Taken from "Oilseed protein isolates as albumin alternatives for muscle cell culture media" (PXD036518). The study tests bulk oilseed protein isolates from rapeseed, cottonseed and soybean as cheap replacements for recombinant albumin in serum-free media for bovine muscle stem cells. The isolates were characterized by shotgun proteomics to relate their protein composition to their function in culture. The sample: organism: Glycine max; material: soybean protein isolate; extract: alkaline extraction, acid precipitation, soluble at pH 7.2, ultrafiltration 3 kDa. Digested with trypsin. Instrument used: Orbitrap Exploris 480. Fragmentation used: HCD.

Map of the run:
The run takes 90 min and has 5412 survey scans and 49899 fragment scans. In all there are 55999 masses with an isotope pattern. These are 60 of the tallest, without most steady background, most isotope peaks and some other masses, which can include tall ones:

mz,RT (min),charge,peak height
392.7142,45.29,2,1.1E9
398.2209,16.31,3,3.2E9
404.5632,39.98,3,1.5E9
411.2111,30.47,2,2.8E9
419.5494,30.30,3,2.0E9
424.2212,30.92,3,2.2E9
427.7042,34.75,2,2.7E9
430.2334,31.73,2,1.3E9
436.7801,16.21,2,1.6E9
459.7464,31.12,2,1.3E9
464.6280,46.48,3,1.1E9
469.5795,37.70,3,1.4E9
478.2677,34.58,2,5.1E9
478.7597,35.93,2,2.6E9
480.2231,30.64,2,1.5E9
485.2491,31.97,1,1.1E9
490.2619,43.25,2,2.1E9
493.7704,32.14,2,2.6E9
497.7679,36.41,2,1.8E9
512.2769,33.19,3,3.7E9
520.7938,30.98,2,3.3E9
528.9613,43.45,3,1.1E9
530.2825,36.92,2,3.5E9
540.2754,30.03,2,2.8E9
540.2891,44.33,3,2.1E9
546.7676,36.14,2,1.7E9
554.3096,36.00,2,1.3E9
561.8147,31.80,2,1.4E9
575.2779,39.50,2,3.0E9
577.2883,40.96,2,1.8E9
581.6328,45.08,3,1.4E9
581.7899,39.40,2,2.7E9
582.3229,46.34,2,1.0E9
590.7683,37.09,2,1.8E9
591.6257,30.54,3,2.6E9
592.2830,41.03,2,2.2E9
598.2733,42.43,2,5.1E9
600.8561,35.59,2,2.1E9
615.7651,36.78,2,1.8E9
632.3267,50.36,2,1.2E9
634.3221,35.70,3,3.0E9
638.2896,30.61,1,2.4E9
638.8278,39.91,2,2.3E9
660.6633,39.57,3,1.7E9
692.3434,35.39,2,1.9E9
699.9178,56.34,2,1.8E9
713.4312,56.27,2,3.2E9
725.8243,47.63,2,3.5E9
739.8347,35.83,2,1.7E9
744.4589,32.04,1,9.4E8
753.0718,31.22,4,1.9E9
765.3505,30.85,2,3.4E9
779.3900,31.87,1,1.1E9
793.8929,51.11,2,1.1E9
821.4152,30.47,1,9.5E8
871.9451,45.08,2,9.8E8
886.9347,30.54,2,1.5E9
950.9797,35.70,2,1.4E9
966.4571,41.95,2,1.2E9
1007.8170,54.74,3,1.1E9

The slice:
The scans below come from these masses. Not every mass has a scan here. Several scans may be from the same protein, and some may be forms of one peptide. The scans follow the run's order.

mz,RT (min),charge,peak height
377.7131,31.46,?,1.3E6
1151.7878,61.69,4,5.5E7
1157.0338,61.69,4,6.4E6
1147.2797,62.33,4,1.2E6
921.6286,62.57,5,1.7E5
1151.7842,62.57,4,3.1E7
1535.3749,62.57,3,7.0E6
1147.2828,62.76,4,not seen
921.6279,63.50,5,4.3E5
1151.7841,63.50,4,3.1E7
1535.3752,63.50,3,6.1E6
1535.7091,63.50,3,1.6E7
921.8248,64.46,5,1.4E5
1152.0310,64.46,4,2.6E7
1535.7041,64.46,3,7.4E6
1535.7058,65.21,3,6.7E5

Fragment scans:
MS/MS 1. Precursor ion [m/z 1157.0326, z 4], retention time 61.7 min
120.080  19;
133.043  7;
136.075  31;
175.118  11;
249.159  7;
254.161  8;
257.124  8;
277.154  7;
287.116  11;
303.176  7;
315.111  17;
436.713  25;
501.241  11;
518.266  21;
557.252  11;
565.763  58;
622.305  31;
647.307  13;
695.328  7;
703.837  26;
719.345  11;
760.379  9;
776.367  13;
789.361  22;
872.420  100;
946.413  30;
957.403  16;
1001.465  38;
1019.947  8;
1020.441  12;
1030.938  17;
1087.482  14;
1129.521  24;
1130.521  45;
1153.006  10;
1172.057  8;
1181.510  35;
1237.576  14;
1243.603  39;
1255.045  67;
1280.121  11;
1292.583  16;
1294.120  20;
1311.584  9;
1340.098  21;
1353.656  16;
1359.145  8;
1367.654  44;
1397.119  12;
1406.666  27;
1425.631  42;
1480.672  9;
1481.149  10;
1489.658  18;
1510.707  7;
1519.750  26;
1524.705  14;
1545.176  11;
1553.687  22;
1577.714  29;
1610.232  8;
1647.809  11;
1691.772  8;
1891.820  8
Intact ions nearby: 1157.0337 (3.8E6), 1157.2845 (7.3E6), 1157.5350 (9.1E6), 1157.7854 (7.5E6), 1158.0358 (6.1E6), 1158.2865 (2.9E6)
Best hit: no peptide assigned

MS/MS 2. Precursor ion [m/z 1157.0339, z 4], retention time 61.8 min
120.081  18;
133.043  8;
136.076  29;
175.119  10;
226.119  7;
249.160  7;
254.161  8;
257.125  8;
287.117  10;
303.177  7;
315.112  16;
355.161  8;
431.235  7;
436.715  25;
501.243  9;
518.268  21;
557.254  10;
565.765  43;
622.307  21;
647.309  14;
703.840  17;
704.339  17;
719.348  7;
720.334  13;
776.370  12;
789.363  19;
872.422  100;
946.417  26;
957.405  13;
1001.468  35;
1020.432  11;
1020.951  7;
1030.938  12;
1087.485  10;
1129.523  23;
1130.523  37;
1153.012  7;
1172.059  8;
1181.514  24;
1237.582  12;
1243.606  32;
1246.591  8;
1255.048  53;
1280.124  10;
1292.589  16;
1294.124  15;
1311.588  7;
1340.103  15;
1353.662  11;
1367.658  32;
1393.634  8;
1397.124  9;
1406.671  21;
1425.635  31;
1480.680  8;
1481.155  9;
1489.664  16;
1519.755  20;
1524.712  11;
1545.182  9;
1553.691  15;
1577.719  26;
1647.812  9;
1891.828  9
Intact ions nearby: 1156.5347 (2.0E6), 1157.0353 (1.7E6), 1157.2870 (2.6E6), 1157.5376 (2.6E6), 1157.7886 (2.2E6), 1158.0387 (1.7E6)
Best hit: unassigned

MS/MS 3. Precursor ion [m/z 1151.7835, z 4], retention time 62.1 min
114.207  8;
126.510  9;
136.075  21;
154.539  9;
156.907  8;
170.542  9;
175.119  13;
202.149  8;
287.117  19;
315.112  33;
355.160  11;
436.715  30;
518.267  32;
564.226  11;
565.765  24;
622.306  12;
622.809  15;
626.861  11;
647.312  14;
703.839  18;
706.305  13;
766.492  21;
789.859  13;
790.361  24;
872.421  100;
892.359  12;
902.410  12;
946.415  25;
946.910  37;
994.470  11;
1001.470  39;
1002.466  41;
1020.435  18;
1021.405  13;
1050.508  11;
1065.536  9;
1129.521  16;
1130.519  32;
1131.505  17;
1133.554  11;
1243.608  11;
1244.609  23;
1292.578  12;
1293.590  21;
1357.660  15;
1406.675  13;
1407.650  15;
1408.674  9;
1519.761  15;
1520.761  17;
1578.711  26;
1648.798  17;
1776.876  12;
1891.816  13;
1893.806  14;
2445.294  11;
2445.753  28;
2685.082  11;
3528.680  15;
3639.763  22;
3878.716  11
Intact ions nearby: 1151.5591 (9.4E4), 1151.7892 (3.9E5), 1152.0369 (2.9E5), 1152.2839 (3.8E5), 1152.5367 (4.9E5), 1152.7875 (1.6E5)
Best hit: RPSYTNGPQEIYIQ[Deamidated]QGNGIFGMIFPGC[Carbamidomethyl]PSTYQEPQESQQR
How sure: 20%
Alternative assignments: RPSYTNGPQEIYIQQGN[Deamidated]GIFGMIFPGC[Carbamidomethyl]PSTYQEPQESQQR (prob. 20%); none of these (prob. 60%)
Positional isomers that this scan does not fully resolve.
From: Glycinin G2 (GY2, P04405), if the peptide is right
Fragment ions under the best match: 175.119 -> y1, 518.267 -> y4, 647.312 -> y5, 872.421 -> y7, 436.715 -> y7 2+, 1129.521 -> y9, 1292.578 -> y10, 1891.816 -> y16, 946.415 -> y16 2+, 1001.470 -> b9, 1130.519 -> b10, 565.765 -> b10 2+, 1243.608 -> b11, 622.306 -> b11 2+, 1406.675 -> b12, 703.839 -> b12 2+, 1519.761 -> b13, 1648.798 -> b14, 1050.508 -> b19-H2O 2+, 315.112 -> internal PGC[Carbamidomethyl], 355.160 -> internal PQE, 706.305 -> internal PSTYQE, 136.075 -> Y immonium, 622.809 -> b11 2+ isotope, 946.910 -> y16 2+ isotope, 1002.466 -> b9 isotope, 1520.761 -> b13 isotope

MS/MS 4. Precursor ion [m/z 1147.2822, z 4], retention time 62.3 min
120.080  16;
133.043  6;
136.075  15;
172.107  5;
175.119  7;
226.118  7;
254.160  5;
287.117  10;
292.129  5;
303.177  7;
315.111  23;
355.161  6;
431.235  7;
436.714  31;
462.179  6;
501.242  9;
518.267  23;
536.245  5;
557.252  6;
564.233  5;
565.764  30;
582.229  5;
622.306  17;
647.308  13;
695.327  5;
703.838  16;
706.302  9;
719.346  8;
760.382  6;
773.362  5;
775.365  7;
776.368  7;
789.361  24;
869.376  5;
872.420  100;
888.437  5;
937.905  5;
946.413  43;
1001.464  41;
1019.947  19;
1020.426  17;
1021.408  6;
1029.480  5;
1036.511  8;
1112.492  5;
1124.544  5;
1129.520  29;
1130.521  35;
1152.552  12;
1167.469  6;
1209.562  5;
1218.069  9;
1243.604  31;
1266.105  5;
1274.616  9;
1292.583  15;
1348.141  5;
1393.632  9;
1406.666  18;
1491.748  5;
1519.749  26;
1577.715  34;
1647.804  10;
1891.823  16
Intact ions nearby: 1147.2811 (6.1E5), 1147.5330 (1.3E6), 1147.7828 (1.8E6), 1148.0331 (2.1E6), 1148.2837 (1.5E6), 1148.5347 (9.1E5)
Best hit: RPSYTNGPQEIYIQQGN[Ammonia-loss]GIFGMIFPGC[Carbamidomethyl]PSTYQEPQESQQR
How sure: 60%
Alternative assignments: none of these (prob. 40%)
From: Glycinin G2 (GY2, P04405), if the peptide is right
Fragment ions: 175.119 -> y1, 303.177 -> y2, 431.235 -> y3, 518.267 -> y4, 647.308 -> y5, 775.365 -> y6, 872.420 -> y7, 436.714 -> y7 2+, 1129.520 -> y9, 1292.583 -> y10, 1393.632 -> y11, 1577.715 -> y13, 789.361 -> y13 2+, 869.376 -> y14 2+, 1891.823 -> y16, 946.413 -> y16 2+, 1019.947 -> y17 2+, 254.160 -> b2, 719.346 -> b6, 776.368 -> b7, 501.242 -> b9 2+, 1130.521 -> b10, 565.764 -> b10 2+, 1243.604 -> b11, 622.306 -> b11 2+, 1406.666 -> b12, 703.838 -> b12 2+, 1519.749 -> b13, 760.382 -> b13 2+, 1647.804 -> b14, 888.437 -> b15 2+, 1152.552 -> b21 2+, 1218.069 -> b22 2+, 1274.616 -> b23 2+, 1348.141 -> b24 2+, 937.905 -> y16-NH3 2+, 557.252 -> b10-NH3 2+, 695.327 -> b12-NH3 2+, 1209.562 -> b22-NH3 2+, 1266.105 -> b23-NH3 2+, 1491.748 -> a13, 226.118 -> internal PQ, 292.129 -> internal YQ, 315.111 -> internal PGC[Carbamidomethyl], 355.161 -> internal PQE, 462.179 -> internal FPGC[Carbamidomethyl], 706.302 -> internal PSTYQE, 120.080 -> F immonium, 133.043 -> C(cam) immonium, 136.075 -> Y immonium

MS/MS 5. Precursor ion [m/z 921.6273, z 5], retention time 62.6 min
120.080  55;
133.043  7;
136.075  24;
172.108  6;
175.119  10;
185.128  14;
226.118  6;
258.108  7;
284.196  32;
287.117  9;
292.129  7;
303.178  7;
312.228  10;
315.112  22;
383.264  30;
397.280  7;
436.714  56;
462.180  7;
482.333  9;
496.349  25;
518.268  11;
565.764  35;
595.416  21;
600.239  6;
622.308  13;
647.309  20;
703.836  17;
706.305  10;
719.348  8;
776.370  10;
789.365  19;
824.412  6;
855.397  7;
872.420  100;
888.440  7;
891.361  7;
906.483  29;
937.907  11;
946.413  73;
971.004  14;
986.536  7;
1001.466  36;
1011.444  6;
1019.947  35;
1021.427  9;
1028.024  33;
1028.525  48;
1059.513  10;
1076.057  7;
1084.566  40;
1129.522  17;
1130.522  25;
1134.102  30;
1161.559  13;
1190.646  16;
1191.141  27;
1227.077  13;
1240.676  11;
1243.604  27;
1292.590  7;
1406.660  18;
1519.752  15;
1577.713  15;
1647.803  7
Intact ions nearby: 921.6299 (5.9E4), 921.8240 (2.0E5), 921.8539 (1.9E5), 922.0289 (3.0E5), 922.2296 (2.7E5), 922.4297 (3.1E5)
Best hit: RPSYTNGPQEIYIQQGN[Deamidated]GIFGMIFPGC[Carbamidomethyl]PSTYQEPQESQQR
How sure: 98%
From: Glycinin G2 (GY2, P04405)
Fragment ions: 175.119 -> y1, 303.178 -> y2, 518.268 -> y4, 647.309 -> y5, 872.420 -> y7, 436.714 -> y7 2+, 1129.522 -> y9, 1292.590 -> y10, 1577.713 -> y13, 789.365 -> y13 2+, 946.413 -> y16 2+, 1019.947 -> y17 2+, 719.348 -> b6, 776.370 -> b7, 1130.522 -> b10, 565.764 -> b10 2+, 1243.604 -> b11, 622.308 -> b11 2+, 1406.660 -> b12, 703.836 -> b12 2+, 1519.752 -> b13, 1647.803 -> b14, 824.412 -> b14 2+, 888.440 -> b15 2+, 1059.513 -> b19 2+, 1161.559 -> b21 2+, 1227.077 -> b22 2+, 937.907 -> y16-NH3 2+, 1011.444 -> y17-NH3 2+, 226.118 -> internal PQ, 258.108 -> internal QE, 292.129 -> internal YQ, 315.112 -> internal PGC[Carbamidomethyl], 462.180 -> internal FPGC[Carbamidomethyl], 600.239 -> internal PGC[Carbamidomethyl]PST, 706.305 -> internal PSTYQE, 120.080 -> F immonium, 133.043 -> C(cam) immonium, 136.075 -> Y immonium

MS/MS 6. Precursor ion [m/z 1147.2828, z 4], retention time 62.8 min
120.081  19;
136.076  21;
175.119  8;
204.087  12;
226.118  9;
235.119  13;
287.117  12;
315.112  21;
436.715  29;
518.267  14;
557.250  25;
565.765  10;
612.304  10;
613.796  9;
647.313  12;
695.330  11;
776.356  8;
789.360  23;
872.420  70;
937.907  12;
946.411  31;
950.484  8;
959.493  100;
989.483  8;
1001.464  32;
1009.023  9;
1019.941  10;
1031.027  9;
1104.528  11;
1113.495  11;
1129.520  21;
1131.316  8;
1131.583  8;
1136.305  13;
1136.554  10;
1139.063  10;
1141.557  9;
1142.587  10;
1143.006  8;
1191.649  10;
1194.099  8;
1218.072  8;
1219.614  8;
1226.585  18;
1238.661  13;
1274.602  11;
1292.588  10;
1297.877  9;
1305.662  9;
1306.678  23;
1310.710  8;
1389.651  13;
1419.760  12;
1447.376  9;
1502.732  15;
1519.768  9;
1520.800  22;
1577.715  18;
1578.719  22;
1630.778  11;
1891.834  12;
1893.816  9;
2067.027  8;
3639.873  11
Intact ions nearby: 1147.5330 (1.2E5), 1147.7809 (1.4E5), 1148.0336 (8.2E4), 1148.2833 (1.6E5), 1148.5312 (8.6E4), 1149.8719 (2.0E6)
Best hit: unknown

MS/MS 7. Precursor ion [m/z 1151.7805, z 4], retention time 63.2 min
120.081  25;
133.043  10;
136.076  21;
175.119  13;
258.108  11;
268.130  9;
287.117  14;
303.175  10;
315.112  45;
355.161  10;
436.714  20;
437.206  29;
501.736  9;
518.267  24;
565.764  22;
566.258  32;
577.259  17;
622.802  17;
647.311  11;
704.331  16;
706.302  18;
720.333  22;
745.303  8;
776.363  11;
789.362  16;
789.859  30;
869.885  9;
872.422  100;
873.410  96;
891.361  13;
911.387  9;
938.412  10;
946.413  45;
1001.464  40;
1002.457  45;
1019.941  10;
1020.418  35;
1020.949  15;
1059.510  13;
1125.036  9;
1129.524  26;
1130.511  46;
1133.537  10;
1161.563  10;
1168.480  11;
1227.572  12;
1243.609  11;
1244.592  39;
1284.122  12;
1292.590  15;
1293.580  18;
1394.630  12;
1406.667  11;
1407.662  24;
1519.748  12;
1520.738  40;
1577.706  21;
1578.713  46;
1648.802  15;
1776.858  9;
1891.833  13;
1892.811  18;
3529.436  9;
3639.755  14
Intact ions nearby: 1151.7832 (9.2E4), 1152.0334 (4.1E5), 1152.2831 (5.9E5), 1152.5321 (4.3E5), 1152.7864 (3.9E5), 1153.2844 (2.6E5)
Same neutral mass as scan 5, in a different charge state. A modification may sit on another residue here, which would move the fragments between the two sites. Shared peaks include that scan's y7, y7 2+, y9, y10, y13, y13 2+, y16 2+ and y17 2+.
Best hit: RPSYTN[Deamidated]GPQEIYIQQGNGIFGMIFPGC[Carbamidomethyl]PSTYQEPQESQQR
How sure: 90%
Alternative assignments: RPSYTNGPQ[Deamidated]EIYIQQGNGIFGMIFPGC[Carbamidomethyl]PSTYQEPQESQQR (prob. 5%)
Positional isomers that this scan does not fully resolve.
From: Glycinin G2 (GY2, P04405)
Fragment ions under the best match: 175.119 -> y1, 303.175 -> y2, 518.267 -> y4, 647.311 -> y5, 872.422 -> y7, 436.714 -> y7 2+, 1001.464 -> y8, 1129.524 -> y9, 1292.590 -> y10, 1577.706 -> y13, 789.362 -> y13 2+, 1891.833 -> y16, 946.413 -> y16 2+, 1019.941 -> y17 2+, 720.333 -> b6, 1002.457 -> b9, 501.736 -> b9 2+, 566.258 -> b10 2+, 1244.592 -> b11, 622.802 -> b11 2+, 1407.662 -> b12, 704.331 -> b12 2+, 1520.738 -> b13, 1648.802 -> b14, 1776.858 -> b15, 1059.510 -> b19 2+, 1161.563 -> b21 2+, 1227.572 -> b11-NH3, 258.108 -> internal QE, 315.112 -> internal PGC[Carbamidomethyl], 355.161 -> internal PQE, 577.259 -> internal PSTYQ, 706.302 -> internal PSTYQE, 120.081 -> F immonium, 133.043 -> C(cam) immonium, 136.076 -> Y immonium

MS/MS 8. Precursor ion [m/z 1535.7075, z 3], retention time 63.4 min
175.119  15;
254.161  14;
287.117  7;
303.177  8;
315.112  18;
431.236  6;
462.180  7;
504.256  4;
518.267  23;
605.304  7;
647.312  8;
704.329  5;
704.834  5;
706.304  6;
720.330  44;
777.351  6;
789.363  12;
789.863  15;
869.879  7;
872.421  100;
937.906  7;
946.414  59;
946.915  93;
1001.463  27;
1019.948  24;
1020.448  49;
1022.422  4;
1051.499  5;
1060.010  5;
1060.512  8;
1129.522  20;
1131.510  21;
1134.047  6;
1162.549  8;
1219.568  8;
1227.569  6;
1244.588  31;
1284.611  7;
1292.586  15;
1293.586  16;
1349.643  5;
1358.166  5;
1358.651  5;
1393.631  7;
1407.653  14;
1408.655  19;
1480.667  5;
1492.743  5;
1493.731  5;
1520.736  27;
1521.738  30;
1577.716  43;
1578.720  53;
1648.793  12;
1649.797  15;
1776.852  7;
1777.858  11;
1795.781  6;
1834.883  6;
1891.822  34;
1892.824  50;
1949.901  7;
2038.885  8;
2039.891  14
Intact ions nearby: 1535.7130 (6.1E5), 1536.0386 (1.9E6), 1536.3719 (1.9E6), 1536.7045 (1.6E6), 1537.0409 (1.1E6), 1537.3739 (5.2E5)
Relative to scan 5, this peptide measures about 1.00 Da heavier. Shared peaks include that scan's y5, y7, y9, y10, y13, y13 2+, y16 2+ and y17 2+. Moved by the same mass, divided by the ion's charge: scan 5's b10 to 1131.510, b11 to 1244.588, b12 to 1407.653, b12 2+ to 704.329, b13 to 1520.736.
Best hit: RPSYTN[Deamidated]GPQEIYIQQGN[Deamidated]GIFGMIFPGC[Carbamidomethyl]PSTYQEPQESQQR
How sure: 90%
From: Glycinin G2 (GY2, P04405)
Fragment ions: 175.119 -> y1, 303.177 -> y2, 431.236 -> y3, 518.267 -> y4, 647.312 -> y5, 872.421 -> y7, 1001.463 -> y8, 1129.522 -> y9, 1292.586 -> y10, 1393.631 -> y11, 1480.667 -> y12, 1577.716 -> y13, 789.363 -> y13 2+, 1891.822 -> y16, 946.414 -> y16 2+, 2038.885 -> y17, 1019.948 -> y17 2+, 254.161 -> b2, 504.256 -> b4, 605.304 -> b5, 720.330 -> b6, 777.351 -> b7, 1131.510 -> b10, 1244.588 -> b11, 1407.653 -> b12, 704.329 -> b12 2+, 1520.736 -> b13, 1648.793 -> b14, 1776.852 -> b15, 1060.010 -> b19 2+, 1227.569 -> b22 2+, 937.906 -> y16-NH3 2+, 1051.499 -> b19-NH3 2+, 1492.743 -> a13, 315.112 -> internal PGC[Carbamidomethyl], 462.180 -> internal FPGC[Carbamidomethyl], 706.304 -> internal PSTYQE, 704.834 -> b12 2+ isotope, 789.863 -> y13 2+ isotope, 946.915 -> y16 2+ isotope, 1020.448 -> y17 2+ isotope, 1060.512 -> b19 2+ isotope, 1293.586 -> y10 isotope, 1408.655 -> b12 isotope, 1521.738 -> b13 isotope, 1578.720 -> y13 isotope, 1649.797 -> b14 isotope, 1777.858 -> b15 isotope, 1892.824 -> y16 isotope, 2039.891 -> y17 isotope

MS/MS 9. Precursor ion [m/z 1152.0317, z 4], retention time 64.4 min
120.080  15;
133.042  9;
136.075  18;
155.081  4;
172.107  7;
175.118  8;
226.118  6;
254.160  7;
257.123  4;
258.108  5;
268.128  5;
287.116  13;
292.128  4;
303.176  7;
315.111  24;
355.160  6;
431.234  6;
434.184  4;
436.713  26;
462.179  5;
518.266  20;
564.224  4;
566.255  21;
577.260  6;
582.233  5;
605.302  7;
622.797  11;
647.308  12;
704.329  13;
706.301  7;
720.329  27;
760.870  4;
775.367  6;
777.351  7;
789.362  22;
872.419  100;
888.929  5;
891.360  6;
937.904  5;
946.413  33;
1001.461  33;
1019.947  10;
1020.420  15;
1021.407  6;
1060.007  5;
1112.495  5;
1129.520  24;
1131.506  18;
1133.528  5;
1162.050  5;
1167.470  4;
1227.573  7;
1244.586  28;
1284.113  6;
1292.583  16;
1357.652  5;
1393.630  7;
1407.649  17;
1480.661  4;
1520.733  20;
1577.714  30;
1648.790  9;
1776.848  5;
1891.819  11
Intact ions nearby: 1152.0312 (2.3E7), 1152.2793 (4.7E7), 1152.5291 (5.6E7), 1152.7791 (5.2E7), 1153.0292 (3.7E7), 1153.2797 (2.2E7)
Same neutral mass as scan 8, in a different charge state. The peaks in common include scan 8's y10, y11, y12, y13, y13 2+, y16, y16 2+ and y17 2+.
Best hit: RPSYTN[Deamidated]GPQEIYIQQGN[Deamidated]GIFGMIFPGC[Carbamidomethyl]PSTYQEPQESQQR
How sure: 98%
From: Glycinin G2 (GY2, P04405)
Fragment ions: 175.118 -> y1, 303.176 -> y2, 431.234 -> y3, 518.266 -> y4, 647.308 -> y5, 775.367 -> y6, 872.419 -> y7, 436.713 -> y7 2+, 1001.461 -> y8, 1129.520 -> y9, 1292.583 -> y10, 1393.630 -> y11, 1480.661 -> y12, 1577.714 -> y13, 789.362 -> y13 2+, 1891.819 -> y16, 946.413 -> y16 2+, 1019.947 -> y17 2+, 254.160 -> b2, 605.302 -> b5, 720.329 -> b6, 777.351 -> b7, 1131.506 -> b10, 566.255 -> b10 2+, 1244.586 -> b11, 622.797 -> b11 2+, 1407.649 -> b12, 704.329 -> b12 2+, 1520.733 -> b13, 760.870 -> b13 2+, 1648.790 -> b14, 1776.848 -> b15, 888.929 -> b15 2+, 1060.007 -> b19 2+, 1162.050 -> b21 2+, 1227.573 -> b22 2+, 1284.113 -> b23 2+, 1357.652 -> b24 2+, 1112.495 -> y9-NH3, 937.904 -> y16-NH3 2+, 155.081 -> internal GP, 226.118 -> internal PQ, 257.123 -> internal QQ, 258.108 -> internal QE, 292.128 -> internal YQ, 315.111 -> internal PGC[Carbamidomethyl], 355.160 -> internal PQE, 462.179 -> internal FPGC[Carbamidomethyl], 564.224 -> internal PSYTN[Deamidated], 577.260 -> internal PSTYQ, 706.301 -> internal PSTYQE, 120.080 -> F immonium, 133.042 -> C(cam) immonium, 136.075 -> Y immonium

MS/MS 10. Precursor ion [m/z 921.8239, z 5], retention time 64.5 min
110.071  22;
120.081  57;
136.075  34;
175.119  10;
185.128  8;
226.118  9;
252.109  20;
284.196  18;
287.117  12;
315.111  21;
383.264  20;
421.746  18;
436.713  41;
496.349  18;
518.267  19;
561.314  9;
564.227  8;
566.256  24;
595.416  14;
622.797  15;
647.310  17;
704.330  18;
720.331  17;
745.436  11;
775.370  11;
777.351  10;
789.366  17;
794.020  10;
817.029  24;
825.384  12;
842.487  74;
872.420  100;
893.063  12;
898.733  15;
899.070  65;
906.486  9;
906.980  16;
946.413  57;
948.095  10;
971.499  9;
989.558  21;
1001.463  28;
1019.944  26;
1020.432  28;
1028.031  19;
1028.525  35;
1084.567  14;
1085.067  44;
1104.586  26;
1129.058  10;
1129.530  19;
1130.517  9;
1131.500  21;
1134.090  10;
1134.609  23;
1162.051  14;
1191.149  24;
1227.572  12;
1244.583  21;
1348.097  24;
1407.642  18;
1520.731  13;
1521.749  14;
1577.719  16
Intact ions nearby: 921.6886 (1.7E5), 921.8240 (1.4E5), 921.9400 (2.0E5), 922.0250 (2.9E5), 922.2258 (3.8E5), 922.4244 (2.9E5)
Same neutral mass as scan 9, at another charge and at about the same time. The peaks in common include that scan's y7, y7 2+, y8, y9, y13, y13 2+, y16 2+ and y17 2+.
Best hit: RPSYTN[Deamidated]GPQEIYIQQGN[Deamidated]GIFGMIFPGC[Carbamidomethyl]PSTYQEPQESQQR
How sure: 65%
Alternative assignments: RPSYTN[Deamidated]GPQEIYIQ[Deamidated]QGNGIFGMIFPGC[Carbamidomethyl]PSTYQEPQESQQR (prob. 10%); none of these (prob. 25%)
Positional isomers that this scan does not fully resolve.
From: Glycinin G2 (GY2, P04405), if the peptide is right
Fragment ions under the best match: 175.119 -> y1, 518.267 -> y4, 647.310 -> y5, 775.370 -> y6, 872.420 -> y7, 436.713 -> y7 2+, 1001.463 -> y8, 1129.530 -> y9, 1577.719 -> y13, 789.366 -> y13 2+, 946.413 -> y16 2+, 1019.944 -> y17 2+, 720.331 -> b6, 777.351 -> b7, 1131.500 -> b10, 566.256 -> b10 2+, 1244.583 -> b11, 622.797 -> b11 2+, 1407.642 -> b12, 704.330 -> b12 2+, 1520.731 -> b13, 1162.051 -> b21 2+, 1227.572 -> b22 2+, 226.118 -> internal PQ, 315.111 -> internal PGC[Carbamidomethyl], 564.227 -> internal PSYTN[Deamidated], 120.081 -> F immonium, 136.075 -> Y immonium

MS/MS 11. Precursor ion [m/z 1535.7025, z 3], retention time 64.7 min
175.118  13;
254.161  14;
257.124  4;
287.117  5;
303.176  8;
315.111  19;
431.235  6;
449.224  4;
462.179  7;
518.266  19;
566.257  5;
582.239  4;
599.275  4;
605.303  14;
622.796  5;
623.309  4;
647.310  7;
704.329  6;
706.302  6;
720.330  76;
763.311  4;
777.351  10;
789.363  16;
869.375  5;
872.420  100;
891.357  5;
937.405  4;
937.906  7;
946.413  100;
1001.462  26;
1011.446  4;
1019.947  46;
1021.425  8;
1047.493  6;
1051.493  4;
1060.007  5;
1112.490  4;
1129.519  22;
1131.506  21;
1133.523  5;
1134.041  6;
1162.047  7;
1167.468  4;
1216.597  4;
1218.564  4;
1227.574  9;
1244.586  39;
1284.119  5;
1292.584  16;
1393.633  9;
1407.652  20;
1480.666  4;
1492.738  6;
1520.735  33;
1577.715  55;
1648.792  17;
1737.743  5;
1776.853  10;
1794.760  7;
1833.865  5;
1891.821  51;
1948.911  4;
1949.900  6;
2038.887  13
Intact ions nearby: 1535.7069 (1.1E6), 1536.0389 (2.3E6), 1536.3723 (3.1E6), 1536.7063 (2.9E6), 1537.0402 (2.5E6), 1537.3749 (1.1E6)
Same neutral mass as scan 9, in a different charge state and at about the same time. Recurring here: scan 9's y10, y11, y12, y13, y13 2+, y16, y16 2+ and y17 2+.
Best hit: RPSYTN[Deamidated]GPQEIYIQQGN[Deamidated]GIFGMIFPGC[Carbamidomethyl]PSTYQEPQESQQR
How sure: 98%
From: Glycinin G2 (GY2, P04405)
Fragment ions: 175.118 -> y1, 303.176 -> y2, 431.235 -> y3, 518.266 -> y4, 647.310 -> y5, 872.420 -> y7, 1001.462 -> y8, 1129.519 -> y9, 1292.584 -> y10, 1393.633 -> y11, 1480.666 -> y12, 1577.715 -> y13, 789.363 -> y13 2+, 1737.743 -> y14, 869.375 -> y14 2+, 1794.760 -> y15, 1891.821 -> y16, 946.413 -> y16 2+, 2038.887 -> y17, 1019.947 -> y17 2+, 254.161 -> b2, 605.303 -> b5, 720.330 -> b6, 777.351 -> b7, 1131.506 -> b10, 566.257 -> b10 2+, 1244.586 -> b11, 622.796 -> b11 2+, 1407.652 -> b12, 704.329 -> b12 2+, 1520.735 -> b13, 1648.792 -> b14, 1776.853 -> b15, 1833.865 -> b16, 1948.911 -> b17, 1060.007 -> b19 2+, 1162.047 -> b21 2+, 1227.574 -> b22 2+, 1284.119 -> b23 2+, 1112.490 -> y9-NH3, 937.405 -> y16-H2O 2+, 937.906 -> y16-NH3 2+, 1051.493 -> b19-NH3 2+, 1218.564 -> b22-H2O 2+, 1216.597 -> a11, 1492.738 -> a13, 257.124 -> internal QQ, 315.111 -> internal PGC[Carbamidomethyl], 449.224 -> internal IFGM, 462.179 -> internal FPGC[Carbamidomethyl], 706.302 -> internal PSTYQE, 1949.900 -> b17 isotope

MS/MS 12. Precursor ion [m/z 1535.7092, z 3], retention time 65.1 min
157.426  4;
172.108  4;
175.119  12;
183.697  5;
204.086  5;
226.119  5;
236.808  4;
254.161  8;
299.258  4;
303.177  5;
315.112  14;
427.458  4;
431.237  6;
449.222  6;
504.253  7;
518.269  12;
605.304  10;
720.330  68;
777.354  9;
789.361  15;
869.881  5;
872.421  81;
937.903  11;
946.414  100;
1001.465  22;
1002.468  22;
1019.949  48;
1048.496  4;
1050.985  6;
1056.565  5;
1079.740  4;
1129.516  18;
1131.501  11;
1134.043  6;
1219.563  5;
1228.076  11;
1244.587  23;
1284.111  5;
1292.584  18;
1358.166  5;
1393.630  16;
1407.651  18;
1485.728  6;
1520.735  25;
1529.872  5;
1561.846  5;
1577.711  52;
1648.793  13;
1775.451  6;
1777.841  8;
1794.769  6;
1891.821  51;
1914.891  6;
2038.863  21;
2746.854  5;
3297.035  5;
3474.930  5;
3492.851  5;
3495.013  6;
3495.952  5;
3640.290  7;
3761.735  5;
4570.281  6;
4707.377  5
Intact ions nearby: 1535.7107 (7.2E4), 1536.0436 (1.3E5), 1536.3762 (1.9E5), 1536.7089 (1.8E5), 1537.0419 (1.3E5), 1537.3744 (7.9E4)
The same precursor as scan 8, but 2 min later. The peaks in common include that scan's y9, y10, y11, y13, y13 2+, y16, y16 2+ and y17 2+.
Best hit: RPSYTN[Deamidated]GPQEIYIQQGN[Deamidated]GIFGMIFPGC[Carbamidomethyl]PSTYQEPQESQQR
How sure: 50%
Alternative assignments: RPSYTN[Deamidated]GPQEIYIQQ[Deamidated]GNGIFGMIFPGC[Carbamidomethyl]PSTYQEPQESQQR (prob. 45%)
Positional isomers that this scan does not fully resolve.
From: Glycinin G2 (GY2, P04405)
Fragment ions under the best match: 175.119 -> y1, 303.177 -> y2, 431.237 -> y3, 518.269 -> y4, 872.421 -> y7, 1001.465 -> y8, 1129.516 -> y9, 1292.584 -> y10, 1393.630 -> y11, 1577.711 -> y13, 789.361 -> y13 2+, 1794.769 -> y15, 1891.821 -> y16, 946.414 -> y16 2+, 1019.949 -> y17 2+, 1914.891 -> y33 2+, 254.161 -> b2, 504.253 -> b4, 605.304 -> b5, 720.330 -> b6, 777.354 -> b7, 1002.468 -> b9, 1131.501 -> b10, 1244.587 -> b11, 1407.651 -> b12, 1520.735 -> b13, 1648.793 -> b14, 1284.111 -> b23 2+, 937.903 -> y16-NH3 2+, 226.119 -> internal PQ, 315.112 -> internal PGC[Carbamidomethyl], 449.222 -> internal IFGM

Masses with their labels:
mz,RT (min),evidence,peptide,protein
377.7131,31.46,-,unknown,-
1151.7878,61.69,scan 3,RPSYTNGPQEIYIQ[Deamidated]QGNGIFGMIFPGC[Carbamidomethyl]PSTYQEPQESQQR (only a guess),"GY2, if the peptide is right"
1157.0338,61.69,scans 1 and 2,unknown,-
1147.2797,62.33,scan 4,RPSYTNGPQEIYIQQGN[Ammonia-loss]GIFGMIFPGC[Carbamidomethyl]PSTYQEPQESQQR (uncertain),"GY2, if the peptide is right"
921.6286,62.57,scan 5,RPSYTNGPQEIYIQQGN[Deamidated]GIFGMIFPGC[Carbamidomethyl]PSTYQEPQESQQR,GY2
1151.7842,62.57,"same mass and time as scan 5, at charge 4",RPSYTNGPQEIYIQQGN[Deamidated]GIFGMIFPGC[Carbamidomethyl]PSTYQEPQESQQR,GY2
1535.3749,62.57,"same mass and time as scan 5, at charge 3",RPSYTNGPQEIYIQQGN[Deamidated]GIFGMIFPGC[Carbamidomethyl]PSTYQEPQESQQR,GY2
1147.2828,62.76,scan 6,unknown,-
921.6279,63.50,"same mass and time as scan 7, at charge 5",RPSYTN[Deamidated]GPQEIYIQQGNGIFGMIFPGC[Carbamidomethyl]PSTYQEPQESQQR (site uncertain),GY2
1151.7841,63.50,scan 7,RPSYTN[Deamidated]GPQEIYIQQGNGIFGMIFPGC[Carbamidomethyl]PSTYQEPQESQQR (site uncertain),GY2
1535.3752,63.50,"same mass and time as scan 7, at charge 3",RPSYTN[Deamidated]GPQEIYIQQGNGIFGMIFPGC[Carbamidomethyl]PSTYQEPQESQQR (site uncertain),GY2
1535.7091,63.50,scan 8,RPSYTN[Deamidated]GPQEIYIQQGN[Deamidated]GIFGMIFPGC[Carbamidomethyl]PSTYQEPQESQQR,GY2
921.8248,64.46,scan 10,RPSYTN[Deamidated]GPQEIYIQQGN[Deamidated]GIFGMIFPGC[Carbamidomethyl]PSTYQEPQESQQR (uncertain),"GY2, if the peptide is right"
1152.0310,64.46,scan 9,RPSYTN[Deamidated]GPQEIYIQQGN[Deamidated]GIFGMIFPGC[Carbamidomethyl]PSTYQEPQESQQR,GY2
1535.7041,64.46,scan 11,RPSYTN[Deamidated]GPQEIYIQQGN[Deamidated]GIFGMIFPGC[Carbamidomethyl]PSTYQEPQESQQR,GY2
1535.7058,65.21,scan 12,RPSYTN[Deamidated]GPQEIYIQQGN[Deamidated]GIFGMIFPGC[Carbamidomethyl]PSTYQEPQESQQR (site uncertain),GY2